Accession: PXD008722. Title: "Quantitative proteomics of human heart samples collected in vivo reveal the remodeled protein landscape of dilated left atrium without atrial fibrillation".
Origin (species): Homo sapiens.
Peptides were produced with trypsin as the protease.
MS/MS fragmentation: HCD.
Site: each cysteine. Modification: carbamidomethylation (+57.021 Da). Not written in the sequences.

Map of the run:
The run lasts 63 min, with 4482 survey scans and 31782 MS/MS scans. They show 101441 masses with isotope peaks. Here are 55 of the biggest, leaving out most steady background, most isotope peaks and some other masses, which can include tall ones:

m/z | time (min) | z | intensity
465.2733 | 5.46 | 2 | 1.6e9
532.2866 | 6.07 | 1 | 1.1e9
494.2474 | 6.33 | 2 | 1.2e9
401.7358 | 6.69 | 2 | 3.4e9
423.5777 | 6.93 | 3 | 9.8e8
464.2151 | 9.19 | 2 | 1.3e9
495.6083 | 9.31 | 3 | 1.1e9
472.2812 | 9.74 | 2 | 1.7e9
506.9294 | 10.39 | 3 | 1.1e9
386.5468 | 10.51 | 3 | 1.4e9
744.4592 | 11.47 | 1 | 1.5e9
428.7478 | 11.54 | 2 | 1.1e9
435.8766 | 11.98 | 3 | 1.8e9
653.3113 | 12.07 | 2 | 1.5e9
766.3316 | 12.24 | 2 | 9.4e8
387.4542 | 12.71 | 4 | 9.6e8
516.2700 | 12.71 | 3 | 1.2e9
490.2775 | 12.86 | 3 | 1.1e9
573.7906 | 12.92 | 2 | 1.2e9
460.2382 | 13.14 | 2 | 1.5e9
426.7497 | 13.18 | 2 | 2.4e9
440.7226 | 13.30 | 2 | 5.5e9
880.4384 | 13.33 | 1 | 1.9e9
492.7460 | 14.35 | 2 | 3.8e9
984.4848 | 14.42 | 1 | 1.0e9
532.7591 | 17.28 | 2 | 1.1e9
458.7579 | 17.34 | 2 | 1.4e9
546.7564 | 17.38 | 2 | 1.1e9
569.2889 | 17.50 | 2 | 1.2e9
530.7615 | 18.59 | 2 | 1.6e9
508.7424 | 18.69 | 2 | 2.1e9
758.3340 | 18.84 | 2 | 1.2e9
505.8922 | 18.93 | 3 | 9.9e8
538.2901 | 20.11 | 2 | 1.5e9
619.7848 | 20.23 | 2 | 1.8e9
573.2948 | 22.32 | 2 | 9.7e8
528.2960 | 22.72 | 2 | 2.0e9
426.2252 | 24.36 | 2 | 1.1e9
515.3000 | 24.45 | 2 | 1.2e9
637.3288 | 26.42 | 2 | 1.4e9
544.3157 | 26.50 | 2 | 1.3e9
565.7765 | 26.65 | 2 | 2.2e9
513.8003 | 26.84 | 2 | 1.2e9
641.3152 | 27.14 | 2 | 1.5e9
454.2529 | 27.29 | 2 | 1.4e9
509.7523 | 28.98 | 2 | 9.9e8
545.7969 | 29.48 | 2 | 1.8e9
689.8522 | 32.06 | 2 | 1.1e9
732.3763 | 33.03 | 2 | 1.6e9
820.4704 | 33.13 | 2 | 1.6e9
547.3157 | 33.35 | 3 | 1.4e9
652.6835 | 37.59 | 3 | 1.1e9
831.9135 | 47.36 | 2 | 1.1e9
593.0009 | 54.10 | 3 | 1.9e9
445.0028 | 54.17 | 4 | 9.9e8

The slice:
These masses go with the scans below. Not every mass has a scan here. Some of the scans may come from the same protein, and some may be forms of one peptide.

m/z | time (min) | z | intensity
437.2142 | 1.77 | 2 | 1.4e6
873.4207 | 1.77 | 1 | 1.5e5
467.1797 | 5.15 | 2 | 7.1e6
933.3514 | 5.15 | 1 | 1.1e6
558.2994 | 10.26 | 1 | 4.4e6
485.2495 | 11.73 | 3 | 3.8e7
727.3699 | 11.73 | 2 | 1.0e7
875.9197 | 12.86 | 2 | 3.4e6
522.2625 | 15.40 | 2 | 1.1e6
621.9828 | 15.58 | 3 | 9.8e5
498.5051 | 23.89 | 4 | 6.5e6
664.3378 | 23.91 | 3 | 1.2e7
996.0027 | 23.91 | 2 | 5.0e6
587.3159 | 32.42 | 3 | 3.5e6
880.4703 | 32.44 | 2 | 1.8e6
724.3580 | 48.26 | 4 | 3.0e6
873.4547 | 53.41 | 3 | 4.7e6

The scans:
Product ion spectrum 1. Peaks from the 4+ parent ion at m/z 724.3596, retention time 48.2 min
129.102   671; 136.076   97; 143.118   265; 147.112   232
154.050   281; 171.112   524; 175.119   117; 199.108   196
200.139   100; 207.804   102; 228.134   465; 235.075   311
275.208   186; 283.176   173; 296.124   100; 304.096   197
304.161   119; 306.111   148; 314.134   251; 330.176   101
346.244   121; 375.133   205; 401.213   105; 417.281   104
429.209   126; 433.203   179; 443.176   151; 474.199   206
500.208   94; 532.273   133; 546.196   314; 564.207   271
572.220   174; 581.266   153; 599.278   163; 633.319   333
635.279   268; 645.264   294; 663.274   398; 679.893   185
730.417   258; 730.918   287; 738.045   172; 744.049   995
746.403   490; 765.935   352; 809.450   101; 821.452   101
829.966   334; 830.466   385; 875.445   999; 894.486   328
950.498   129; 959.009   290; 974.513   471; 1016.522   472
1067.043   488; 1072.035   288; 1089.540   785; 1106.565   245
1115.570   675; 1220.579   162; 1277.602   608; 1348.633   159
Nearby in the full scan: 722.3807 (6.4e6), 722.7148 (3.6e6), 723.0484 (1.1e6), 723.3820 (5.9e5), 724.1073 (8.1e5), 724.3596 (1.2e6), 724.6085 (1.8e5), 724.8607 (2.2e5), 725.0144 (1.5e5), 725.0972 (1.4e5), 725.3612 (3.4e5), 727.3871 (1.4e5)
First choice: SM(ox)ASGGGVPTDEEQATGLEREIMLAAKK picked at isotope +2
Assignment confidence: near certain, 99%
Not ruled out: n/a
From: Cytochrome c oxidase subunit 5B, mitochondrial (COX5B, P10606)
Assignments: 129.102 -> y1-H2O; 143.118 -> int(GL-CO); 147.112 -> y1; 171.112 -> int(GL); 199.108 -> int(PT); 200.139 -> int(AK); 235.075 -> b2; 275.208 -> y2; 296.124 -> int(PTD-H2O); 306.111 -> b3; 314.134 -> int(PTD); 346.244 -> y3; 375.133 -> b4-H2O; 417.281 -> y4; 443.176 -> int(PTDE); 500.208 -> b7-CH4SO; 546.196 -> b7-H2O; 564.207 -> b7; 572.220 -> int(PTDEE); 599.278 -> b8-CH4SO; 635.279 -> a8; 645.264 -> b8-H2O; 663.274 -> b8; 679.893 -> y12^2+; 730.417 -> y13^2+; 730.918 -> y13^2+ 13C; 744.049 -> y20^3+; 765.935 -> y14^2+; 821.452 -> y15-NH3^2+; 829.966 -> y15^2+; 830.466 -> y15^2+ 13C; 894.486 -> y16^2+; 950.498 -> y17-NH3^2+; 959.009 -> y17^2+; 1016.522 -> y18^2+; 1067.043 -> y19^2+; 1106.565 -> y20-H2O^2+; 1115.570 -> y20^2+

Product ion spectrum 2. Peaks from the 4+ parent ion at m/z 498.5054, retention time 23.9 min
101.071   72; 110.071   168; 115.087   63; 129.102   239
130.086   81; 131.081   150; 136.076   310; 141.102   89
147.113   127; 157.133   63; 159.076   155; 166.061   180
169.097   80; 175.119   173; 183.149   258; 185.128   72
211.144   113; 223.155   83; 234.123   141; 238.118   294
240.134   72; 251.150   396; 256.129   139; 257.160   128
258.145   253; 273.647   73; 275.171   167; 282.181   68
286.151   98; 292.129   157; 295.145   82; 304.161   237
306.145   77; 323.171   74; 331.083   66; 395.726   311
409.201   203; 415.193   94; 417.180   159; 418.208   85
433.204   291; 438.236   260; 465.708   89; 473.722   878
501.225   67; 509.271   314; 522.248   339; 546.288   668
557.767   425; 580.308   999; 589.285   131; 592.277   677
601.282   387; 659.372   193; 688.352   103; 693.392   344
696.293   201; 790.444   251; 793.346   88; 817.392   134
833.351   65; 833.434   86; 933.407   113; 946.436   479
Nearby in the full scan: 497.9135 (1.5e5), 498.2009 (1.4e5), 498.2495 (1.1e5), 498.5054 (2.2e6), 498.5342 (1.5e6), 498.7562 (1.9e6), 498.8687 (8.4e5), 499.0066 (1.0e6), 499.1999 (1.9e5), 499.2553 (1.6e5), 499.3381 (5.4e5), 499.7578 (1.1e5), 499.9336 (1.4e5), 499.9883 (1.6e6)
First choice: IHGSGHVEEPASPLAAYQK
Assignment confidence: near certain, 99%
Not ruled out: n/a
From: Ankyrin-3 (ANK3, Q12955)
Assignments: 101.071 -> imm(Q); 110.071 -> imm(H); 129.102 -> y1-H2O; 130.086 -> y1-NH3; 131.081 -> int(AS-CO); 136.076 -> imm(Y); 141.102 -> int(PA-CO); 147.113 -> y1; 157.133 -> int(LA-CO); 159.076 -> int(AS); 169.097 -> int(PA); 183.149 -> int(PL-CO); 185.128 -> int(LA); 211.144 -> int(PL); 223.155 -> a2; 238.118 -> int(PAS-H2O); 251.150 -> b2; 256.129 -> int(PAS); 257.160 -> y2-H2O; 258.145 -> y2-NH3; 275.171 -> y2; 282.181 -> int(PLA); 292.129 -> int(YQ); 295.145 -> b6^2+; 306.145 -> int(AAY); 395.726 -> y7^2+; 409.201 -> b8^2+; 438.236 -> y3; 473.722 -> b9^2+; 509.271 -> y4; 522.248 -> b10^2+; 557.767 -> b11^2+; 580.308 -> y5; 589.285 -> b6; 592.277 -> b12-H2O^2+; 601.282 -> b12^2+; 688.352 -> b7; 693.392 -> y6; 790.444 -> y7; 817.392 -> b8; 946.436 -> b9

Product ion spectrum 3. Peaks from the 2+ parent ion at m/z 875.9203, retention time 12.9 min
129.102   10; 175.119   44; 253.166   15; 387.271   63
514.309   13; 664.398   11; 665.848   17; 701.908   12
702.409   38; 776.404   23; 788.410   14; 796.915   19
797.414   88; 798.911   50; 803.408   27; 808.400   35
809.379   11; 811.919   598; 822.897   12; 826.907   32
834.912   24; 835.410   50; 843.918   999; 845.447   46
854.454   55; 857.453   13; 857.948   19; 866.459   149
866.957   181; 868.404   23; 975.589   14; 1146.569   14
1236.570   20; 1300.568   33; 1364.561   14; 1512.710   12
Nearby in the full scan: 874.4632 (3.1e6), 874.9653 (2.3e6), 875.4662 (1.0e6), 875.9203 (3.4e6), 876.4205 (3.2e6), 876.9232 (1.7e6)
First choice: LRASNAM(ox)M(ox)NNNDLVR
Assignment confidence: toss-up, 60%
Not ruled out: n/a
From: Tropomodulin-1 (TMOD1, P28289), if the peptide is right
Assignments: 175.119 -> y1; 253.166 -> b2-NH3; 387.271 -> y3; 843.918 -> precursor-CH4SO^2+; 1300.568 -> b12-CH4SO; 1364.561 -> b12

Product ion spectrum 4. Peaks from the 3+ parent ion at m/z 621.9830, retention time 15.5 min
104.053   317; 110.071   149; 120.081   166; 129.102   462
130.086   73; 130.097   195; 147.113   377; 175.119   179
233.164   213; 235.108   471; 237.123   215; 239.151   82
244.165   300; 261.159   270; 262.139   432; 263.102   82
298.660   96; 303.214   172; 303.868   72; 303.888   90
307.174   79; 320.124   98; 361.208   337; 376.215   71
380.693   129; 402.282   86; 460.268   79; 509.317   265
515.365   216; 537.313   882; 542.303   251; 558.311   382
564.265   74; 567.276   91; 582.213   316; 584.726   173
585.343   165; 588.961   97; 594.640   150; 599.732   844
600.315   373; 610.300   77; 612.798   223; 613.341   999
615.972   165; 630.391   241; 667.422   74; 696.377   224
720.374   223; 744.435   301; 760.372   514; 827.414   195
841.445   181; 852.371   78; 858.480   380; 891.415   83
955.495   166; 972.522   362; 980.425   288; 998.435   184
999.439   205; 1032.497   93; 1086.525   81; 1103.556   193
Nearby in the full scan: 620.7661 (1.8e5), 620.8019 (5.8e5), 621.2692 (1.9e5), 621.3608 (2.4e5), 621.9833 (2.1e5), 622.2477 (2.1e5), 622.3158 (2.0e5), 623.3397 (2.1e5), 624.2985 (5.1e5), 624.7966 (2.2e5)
First choice: LRASNAM(ox)MNNNDLVRK picked at isotope +1
Assignment confidence: near certain, 99%
Not ruled out: n/a
From: Tropomodulin-1 (TMOD1, P28289)
Assignments: 104.053 -> imm(M); 129.102 -> y1-H2O; 130.086 -> y1-NH3; 147.113 -> y1; 298.660 -> b6-NH3^2+; 303.214 -> y2; 307.174 -> b6^2+; 380.693 -> b7^2+; 402.282 -> y3; 515.365 -> y4; 542.303 -> b5; 585.343 -> a6; 600.315 -> precursor-CH4SO^3+; 613.341 -> b6; 615.972 -> precursor-NH3^3+; 630.391 -> y5; 696.377 -> b7-CH4SO; 744.435 -> y6; 760.372 -> b7; 827.414 -> b8-CH4SO; 841.445 -> y7-NH3; 858.480 -> y7; 891.415 -> b8; 955.495 -> y8-NH3; 972.522 -> y8; 1086.525 -> y9-NH3; 1103.556 -> y9

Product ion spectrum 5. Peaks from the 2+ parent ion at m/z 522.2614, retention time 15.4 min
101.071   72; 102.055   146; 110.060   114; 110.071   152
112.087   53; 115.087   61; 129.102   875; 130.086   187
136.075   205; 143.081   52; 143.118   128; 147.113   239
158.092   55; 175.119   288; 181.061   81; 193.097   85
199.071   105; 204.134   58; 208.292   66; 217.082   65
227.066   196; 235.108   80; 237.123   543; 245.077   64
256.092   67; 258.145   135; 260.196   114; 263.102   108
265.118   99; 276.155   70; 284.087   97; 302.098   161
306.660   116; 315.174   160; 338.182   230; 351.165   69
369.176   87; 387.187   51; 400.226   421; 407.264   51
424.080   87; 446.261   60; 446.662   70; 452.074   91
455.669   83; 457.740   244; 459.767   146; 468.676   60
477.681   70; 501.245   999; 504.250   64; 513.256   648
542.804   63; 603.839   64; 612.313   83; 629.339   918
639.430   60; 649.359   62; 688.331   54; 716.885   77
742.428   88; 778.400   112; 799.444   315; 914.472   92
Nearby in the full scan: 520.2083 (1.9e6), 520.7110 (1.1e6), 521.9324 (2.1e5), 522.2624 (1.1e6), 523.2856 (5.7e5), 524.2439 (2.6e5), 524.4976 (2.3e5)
First choice: EDGLKYYR
Assignment confidence: near certain, 99%
Not ruled out: n/a
From: Pyruvate dehydrogenase E1 component subunit alpha, somatic form, mitochondrial (PDHA1, P08559)
Assignments: 102.055 -> a1; 112.087 -> imm(R-NH3); 136.075 -> imm(Y); 158.092 -> y1-NH3; 175.119 -> y1; 217.082 -> a2; 227.066 -> b2-H2O; 245.077 -> b2; 284.087 -> b3-H2O; 302.098 -> b3; 306.660 -> y4-NH3^2+; 315.174 -> y4^2+; 338.182 -> y2; 400.226 -> y6^2+; 457.740 -> y7^2+; 501.245 -> y3; 513.256 -> precursor-H2O^2+; 612.313 -> y4-NH3; 629.339 -> y4; 688.331 -> b6-H2O; 742.428 -> y5; 799.444 -> y6; 914.472 -> y7

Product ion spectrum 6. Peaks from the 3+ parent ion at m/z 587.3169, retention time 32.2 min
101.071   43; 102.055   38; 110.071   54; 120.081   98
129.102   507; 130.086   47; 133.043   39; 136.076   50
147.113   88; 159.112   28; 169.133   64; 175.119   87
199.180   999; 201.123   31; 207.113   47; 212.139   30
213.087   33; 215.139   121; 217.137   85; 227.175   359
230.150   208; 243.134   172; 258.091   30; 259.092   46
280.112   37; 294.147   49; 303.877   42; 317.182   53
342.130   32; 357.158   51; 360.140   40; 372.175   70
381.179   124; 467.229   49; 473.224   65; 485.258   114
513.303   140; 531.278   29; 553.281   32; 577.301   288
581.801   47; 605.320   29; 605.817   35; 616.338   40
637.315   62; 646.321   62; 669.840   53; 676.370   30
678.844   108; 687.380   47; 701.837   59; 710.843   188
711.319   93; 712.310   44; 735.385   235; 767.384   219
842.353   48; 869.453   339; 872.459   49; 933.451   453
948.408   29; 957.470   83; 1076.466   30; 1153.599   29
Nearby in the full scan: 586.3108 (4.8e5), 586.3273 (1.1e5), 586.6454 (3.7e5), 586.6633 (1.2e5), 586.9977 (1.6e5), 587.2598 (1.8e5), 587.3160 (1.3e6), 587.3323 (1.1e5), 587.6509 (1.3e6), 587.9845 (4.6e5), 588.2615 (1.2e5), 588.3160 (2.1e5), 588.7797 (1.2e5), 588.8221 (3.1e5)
First choice: LIIEETKPCVPVSM(ox)K
Assignment confidence: near certain, 99%
Not ruled out: n/a
From: Ankyrin-3 (ANK3, Q12955)
Assignments: 102.055 -> imm(E); 129.102 -> y1-H2O; 130.086 -> y1-NH3; 133.043 -> imm(C(cam)); 147.113 -> y1; 199.180 -> a2; 215.139 -> int(IE-CO); 227.175 -> b2; 230.150 -> y2-CH4SO; 243.134 -> int(IE); 258.091 -> int(PC); 259.092 -> int(EE); 294.147 -> y2; 317.182 -> y3-CH4SO; 342.130 -> int(EET-H2O); 357.158 -> int(PCV); 360.140 -> int(EET); 372.175 -> int(IEE); 381.179 -> y3; 467.229 -> y8^2+; 473.224 -> int(IEET); 485.258 -> int(IIEE); 513.303 -> y5-CH4SO; 531.278 -> y9^2+; 553.281 -> int(PCVPV); 577.301 -> y5; 581.801 -> y10^2+; 637.315 -> y11-H2O^2+; 646.321 -> y11^2+; 676.370 -> y6; 678.844 -> y12-CH4SO^2+; 701.837 -> y12-H2O^2+; 710.843 -> y12^2+; 735.385 -> y13-CH4SO^2+; 767.384 -> y13^2+; 869.453 -> y8-CH4SO; 933.451 -> y8

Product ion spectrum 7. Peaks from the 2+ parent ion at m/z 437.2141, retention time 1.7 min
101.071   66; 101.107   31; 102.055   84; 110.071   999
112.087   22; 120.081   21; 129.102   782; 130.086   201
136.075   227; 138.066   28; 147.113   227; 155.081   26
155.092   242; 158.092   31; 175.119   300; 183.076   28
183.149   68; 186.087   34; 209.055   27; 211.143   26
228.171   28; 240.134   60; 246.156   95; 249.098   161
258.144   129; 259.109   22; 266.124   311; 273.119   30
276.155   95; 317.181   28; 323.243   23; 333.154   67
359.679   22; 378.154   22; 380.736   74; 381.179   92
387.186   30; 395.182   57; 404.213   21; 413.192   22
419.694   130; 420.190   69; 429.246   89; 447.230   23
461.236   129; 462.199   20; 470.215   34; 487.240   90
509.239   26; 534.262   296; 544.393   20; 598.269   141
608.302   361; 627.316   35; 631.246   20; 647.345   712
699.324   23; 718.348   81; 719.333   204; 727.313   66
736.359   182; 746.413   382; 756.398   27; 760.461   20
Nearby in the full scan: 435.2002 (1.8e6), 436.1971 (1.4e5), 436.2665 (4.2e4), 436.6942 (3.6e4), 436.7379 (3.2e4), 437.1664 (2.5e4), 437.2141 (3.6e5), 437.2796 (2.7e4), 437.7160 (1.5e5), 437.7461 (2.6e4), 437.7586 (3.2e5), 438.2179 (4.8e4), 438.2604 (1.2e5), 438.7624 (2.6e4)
First choice: HQFGQEK
Assignment confidence: near certain, 99%
Not ruled out: n/a
From: SR-related and CTD-associated factor 8 (SCAF8, Q9UPN6)
Assignments: 101.071 -> imm(Q); 101.107 -> imm(K); 102.055 -> imm(E); 110.071 -> imm(H); 120.081 -> imm(F); 129.102 -> y1-H2O; 130.086 -> y1-NH3; 147.113 -> y1; 158.092 -> int(GQ-CO); 186.087 -> int(GQ); 249.098 -> b2-NH3; 258.144 -> y2-H2O; 266.124 -> b2; 276.155 -> y2; 333.154 -> int(QFG); 359.679 -> y6-H2O^2+; 387.186 -> y3-NH3; 395.182 -> b3-H2O; 404.213 -> y3; 413.192 -> b3; 461.236 -> y4; 462.199 -> int(FGQE); 470.215 -> b4; 598.269 -> b5; 608.302 -> y5; 699.324 -> a6; 718.348 -> y6-H2O; 719.333 -> y6-NH3; 727.313 -> b6; 736.359 -> y6

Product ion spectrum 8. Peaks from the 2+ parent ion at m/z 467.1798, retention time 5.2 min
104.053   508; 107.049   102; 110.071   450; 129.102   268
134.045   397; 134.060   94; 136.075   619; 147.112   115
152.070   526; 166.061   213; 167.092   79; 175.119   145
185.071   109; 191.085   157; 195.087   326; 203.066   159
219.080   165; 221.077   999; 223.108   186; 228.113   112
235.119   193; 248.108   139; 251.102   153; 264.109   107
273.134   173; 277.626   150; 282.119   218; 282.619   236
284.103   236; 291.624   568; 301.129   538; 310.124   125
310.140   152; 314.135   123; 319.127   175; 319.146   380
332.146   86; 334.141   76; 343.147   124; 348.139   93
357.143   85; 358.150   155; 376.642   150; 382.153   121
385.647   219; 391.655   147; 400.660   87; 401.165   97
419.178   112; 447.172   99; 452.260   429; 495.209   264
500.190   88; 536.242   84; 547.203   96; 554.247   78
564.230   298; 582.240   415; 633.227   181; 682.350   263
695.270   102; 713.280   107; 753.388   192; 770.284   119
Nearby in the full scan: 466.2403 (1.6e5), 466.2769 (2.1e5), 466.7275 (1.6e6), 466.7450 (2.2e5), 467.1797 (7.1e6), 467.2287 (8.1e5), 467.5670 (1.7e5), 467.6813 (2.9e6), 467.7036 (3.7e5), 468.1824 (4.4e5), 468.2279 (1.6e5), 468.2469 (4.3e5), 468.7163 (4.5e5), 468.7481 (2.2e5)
First choice: YHGHSMSD
Assignment confidence: near certain, 99%
Not ruled out: n/a
From: Pyruvate dehydrogenase E1 component subunit alpha, somatic form, mitochondrial (PDHA1, P08559) (or a close relative)
Assignments: 104.053 -> imm(M); 110.071 -> imm(H); 134.045 -> y1; 136.075 -> imm(Y); 167.092 -> int(HG-CO); 191.085 -> int(SM-CO); 195.087 -> int(HG); 203.066 -> y2-H2O; 219.080 -> int(SM); 221.077 -> y2; 248.108 -> b4^2+; 264.109 -> int(GHS-H2O); 273.134 -> a2; 282.119 -> int(GHS); 282.619 -> b5-H2O^2+; 291.624 -> b5^2+; 301.129 -> b2; 332.146 -> int(HGH); 348.139 -> b6-H2O^2+; 357.143 -> b6^2+; 358.150 -> b3; 376.642 -> y7-H2O^2+; 385.647 -> y7^2+; 391.655 -> b7-H2O^2+; 400.660 -> b7^2+; 419.178 -> int(HGHS); 495.209 -> b4; 554.247 -> a5; 564.230 -> b5-H2O; 582.240 -> b5; 633.227 -> y6; 695.270 -> b6-H2O; 713.280 -> b6; 770.284 -> y7

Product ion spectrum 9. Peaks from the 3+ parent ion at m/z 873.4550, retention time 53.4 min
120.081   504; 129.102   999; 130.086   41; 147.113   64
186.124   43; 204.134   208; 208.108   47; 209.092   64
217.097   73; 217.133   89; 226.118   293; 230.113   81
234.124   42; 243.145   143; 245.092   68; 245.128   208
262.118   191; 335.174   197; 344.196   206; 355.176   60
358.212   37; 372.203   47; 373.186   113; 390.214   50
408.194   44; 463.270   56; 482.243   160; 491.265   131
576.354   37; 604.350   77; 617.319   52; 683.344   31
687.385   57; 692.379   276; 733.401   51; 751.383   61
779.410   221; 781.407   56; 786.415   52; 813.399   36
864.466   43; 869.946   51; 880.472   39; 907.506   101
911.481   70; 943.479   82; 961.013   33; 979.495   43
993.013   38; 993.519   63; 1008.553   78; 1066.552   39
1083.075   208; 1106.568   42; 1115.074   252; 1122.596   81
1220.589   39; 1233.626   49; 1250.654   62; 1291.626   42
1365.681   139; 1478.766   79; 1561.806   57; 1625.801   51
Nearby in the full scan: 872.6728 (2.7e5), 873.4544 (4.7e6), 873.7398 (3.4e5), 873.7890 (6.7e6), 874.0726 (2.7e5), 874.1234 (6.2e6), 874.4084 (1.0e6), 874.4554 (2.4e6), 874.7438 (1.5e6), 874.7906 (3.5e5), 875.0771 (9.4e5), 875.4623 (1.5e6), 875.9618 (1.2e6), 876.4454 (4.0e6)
First choice: unknown

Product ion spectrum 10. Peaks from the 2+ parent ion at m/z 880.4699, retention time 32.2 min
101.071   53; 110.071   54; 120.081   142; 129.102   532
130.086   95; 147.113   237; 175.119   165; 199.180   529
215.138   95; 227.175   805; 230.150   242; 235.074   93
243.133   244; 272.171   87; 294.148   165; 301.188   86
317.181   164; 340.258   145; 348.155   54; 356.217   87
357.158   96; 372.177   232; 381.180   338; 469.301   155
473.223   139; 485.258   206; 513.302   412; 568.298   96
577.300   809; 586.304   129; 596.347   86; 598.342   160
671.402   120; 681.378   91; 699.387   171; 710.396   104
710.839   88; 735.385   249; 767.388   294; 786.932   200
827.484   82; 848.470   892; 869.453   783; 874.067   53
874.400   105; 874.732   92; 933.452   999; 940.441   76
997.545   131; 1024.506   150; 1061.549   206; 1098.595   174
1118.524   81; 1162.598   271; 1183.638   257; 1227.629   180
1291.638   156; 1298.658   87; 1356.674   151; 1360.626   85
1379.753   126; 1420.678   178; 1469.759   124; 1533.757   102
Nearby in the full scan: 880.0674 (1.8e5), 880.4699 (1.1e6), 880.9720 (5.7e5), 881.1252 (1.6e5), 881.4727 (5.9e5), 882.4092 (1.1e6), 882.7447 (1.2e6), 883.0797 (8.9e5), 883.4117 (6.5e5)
The same neutral mass as scan 6, at another charge and at about the same time. Shared peaks include scan 6's b2, y1, y2, y3, y5, y8, y12^2+ and y13^2+.
First choice: LIIEETKPCVPVSM(ox)K
Assignment confidence: near certain, 99%
Not ruled out: n/a
From: Ankyrin-3 (ANK3, Q12955)
Assignments: 129.102 -> y1-H2O; 130.086 -> y1-NH3; 147.113 -> y1; 199.180 -> a2; 215.138 -> int(IE-CO); 227.175 -> b2; 230.150 -> y2-CH4SO; 235.074 -> int(SM(ox)); 243.133 -> int(IE); 294.148 -> y2; 317.181 -> y3-CH4SO; 340.258 -> b3; 356.217 -> int(IIE); 357.158 -> int(PCV); 372.177 -> int(IEE); 381.180 -> y3; 469.301 -> b4; 473.223 -> int(IEET); 485.258 -> int(IIEE); 513.302 -> y5-CH4SO; 577.300 -> y5; 598.342 -> b5; 681.378 -> b6-H2O; 699.387 -> b6; 710.839 -> y12^2+; 735.385 -> y13-CH4SO^2+; 767.388 -> y13^2+; 827.484 -> b7; 848.470 -> precursor-CH4SO^2+; 869.453 -> y8-CH4SO; 933.452 -> y8; 997.545 -> y9-CH4SO; 1061.549 -> y9; 1098.595 -> y10-CH4SO; 1162.598 -> y10; 1183.638 -> b10; 1291.638 -> y11; 1356.674 -> y12-CH4SO; 1379.753 -> b12; 1420.678 -> y12; 1469.759 -> y13-CH4SO; 1533.757 -> y13

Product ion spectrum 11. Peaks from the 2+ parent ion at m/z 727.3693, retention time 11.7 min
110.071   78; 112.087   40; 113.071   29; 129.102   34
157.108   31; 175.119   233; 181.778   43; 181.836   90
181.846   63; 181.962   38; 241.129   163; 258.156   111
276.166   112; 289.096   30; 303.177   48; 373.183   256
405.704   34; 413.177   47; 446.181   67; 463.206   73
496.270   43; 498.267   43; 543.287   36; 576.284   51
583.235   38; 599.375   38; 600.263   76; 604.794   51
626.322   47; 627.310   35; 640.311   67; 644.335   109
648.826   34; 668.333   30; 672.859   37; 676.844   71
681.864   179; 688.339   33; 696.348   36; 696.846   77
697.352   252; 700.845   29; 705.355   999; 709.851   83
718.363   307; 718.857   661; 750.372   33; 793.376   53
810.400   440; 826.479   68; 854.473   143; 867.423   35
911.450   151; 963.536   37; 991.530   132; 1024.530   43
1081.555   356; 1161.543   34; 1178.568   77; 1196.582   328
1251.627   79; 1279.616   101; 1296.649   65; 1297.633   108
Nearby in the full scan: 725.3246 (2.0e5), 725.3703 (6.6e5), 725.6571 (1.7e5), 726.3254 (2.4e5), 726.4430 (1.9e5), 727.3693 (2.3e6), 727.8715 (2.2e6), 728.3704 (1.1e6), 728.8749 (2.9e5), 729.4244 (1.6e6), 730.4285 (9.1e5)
First choice: TRDGLTPLHCGAR
Assignment confidence: near certain, 99%
Not ruled out: n/a
From: Ankyrin-3 (ANK3, Q12955)
Assignments: 110.071 -> imm(H); 112.087 -> imm(R-NH3); 157.108 -> y1-H2O; 175.119 -> y1; 241.129 -> b2-NH3; 258.156 -> b2; 289.096 -> int(CGA); 303.177 -> y3; 373.183 -> b3; 405.704 -> y7^2+; 413.177 -> b4-NH3; 446.181 -> y4-NH3; 463.206 -> y4; 496.270 -> b9^2+; 543.287 -> b5; 576.284 -> b10^2+; 583.235 -> y5-NH3; 600.263 -> y5; 604.794 -> b11^2+; 626.322 -> b6-H2O; 627.310 -> b6-NH3; 640.311 -> b12^2+; 644.335 -> b6; 668.333 -> y12-NH3^2+; 676.844 -> y12^2+; 718.363 -> precursor-H2O^2+; 718.857 -> precursor-NH3^2+; 793.376 -> y7-NH3; 810.400 -> y7; 826.479 -> a8; 854.473 -> b8; 911.450 -> y8; 963.536 -> a9; 991.530 -> b9; 1024.530 -> y9; 1081.555 -> y10; 1178.568 -> y11-H2O; 1196.582 -> y11; 1251.627 -> a12; 1279.616 -> b12

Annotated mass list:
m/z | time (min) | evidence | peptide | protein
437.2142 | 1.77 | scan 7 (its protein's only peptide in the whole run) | HQFGQEK | SCAF8 (rests on one peptide)
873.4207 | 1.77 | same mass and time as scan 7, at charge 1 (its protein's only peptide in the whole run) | HQFGQEK | SCAF8 (rests on one peptide)
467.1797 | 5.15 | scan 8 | YHGHSMSD | PDHA1 (or a close relative)
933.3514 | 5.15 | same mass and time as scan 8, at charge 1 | YHGHSMSD | PDHA1 (or a close relative)
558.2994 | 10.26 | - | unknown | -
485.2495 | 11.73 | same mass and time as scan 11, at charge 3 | TRDGLTPLHCGAR | ANK3
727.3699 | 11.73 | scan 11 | TRDGLTPLHCGAR | ANK3
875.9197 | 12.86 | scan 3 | LRASNAM(ox)M(ox)NNNDLVR (uncertain) | TMOD1, if the peptide is right
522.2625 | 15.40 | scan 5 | EDGLKYYR | PDHA1
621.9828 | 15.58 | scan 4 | LRASNAM(ox)MNNNDLVRK picked at isotope +1 | TMOD1
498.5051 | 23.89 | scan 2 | IHGSGHVEEPASPLAAYQK | ANK3
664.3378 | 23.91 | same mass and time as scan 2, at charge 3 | IHGSGHVEEPASPLAAYQK | ANK3
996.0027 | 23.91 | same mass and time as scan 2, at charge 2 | IHGSGHVEEPASPLAAYQK | ANK3
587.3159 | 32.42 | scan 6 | LIIEETKPCVPVSM(ox)K | ANK3
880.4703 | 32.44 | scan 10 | LIIEETKPCVPVSM(ox)K | ANK3
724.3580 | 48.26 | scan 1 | SM(ox)ASGGGVPTDEEQATGLEREIMLAAKK picked at isotope +2 | COX5B
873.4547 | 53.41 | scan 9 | unknown | -

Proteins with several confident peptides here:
- Scans 2, 6, 10 and 11: 3 peptides of Ankyrin-3 (ANK3, Q12955). These scans cover residues 298-310, 4287-4305 and 4313-4327 of its 4377 residues.
- Scans 5 and 8: 2 peptides of Pyruvate dehydrogenase E1 component subunit alpha, somatic form, mitochondrial (PDHA1, P08559). These scans cover residues 59-66 and 289-296 of its 390 residues. 1 of the peptides could also come from a close relative.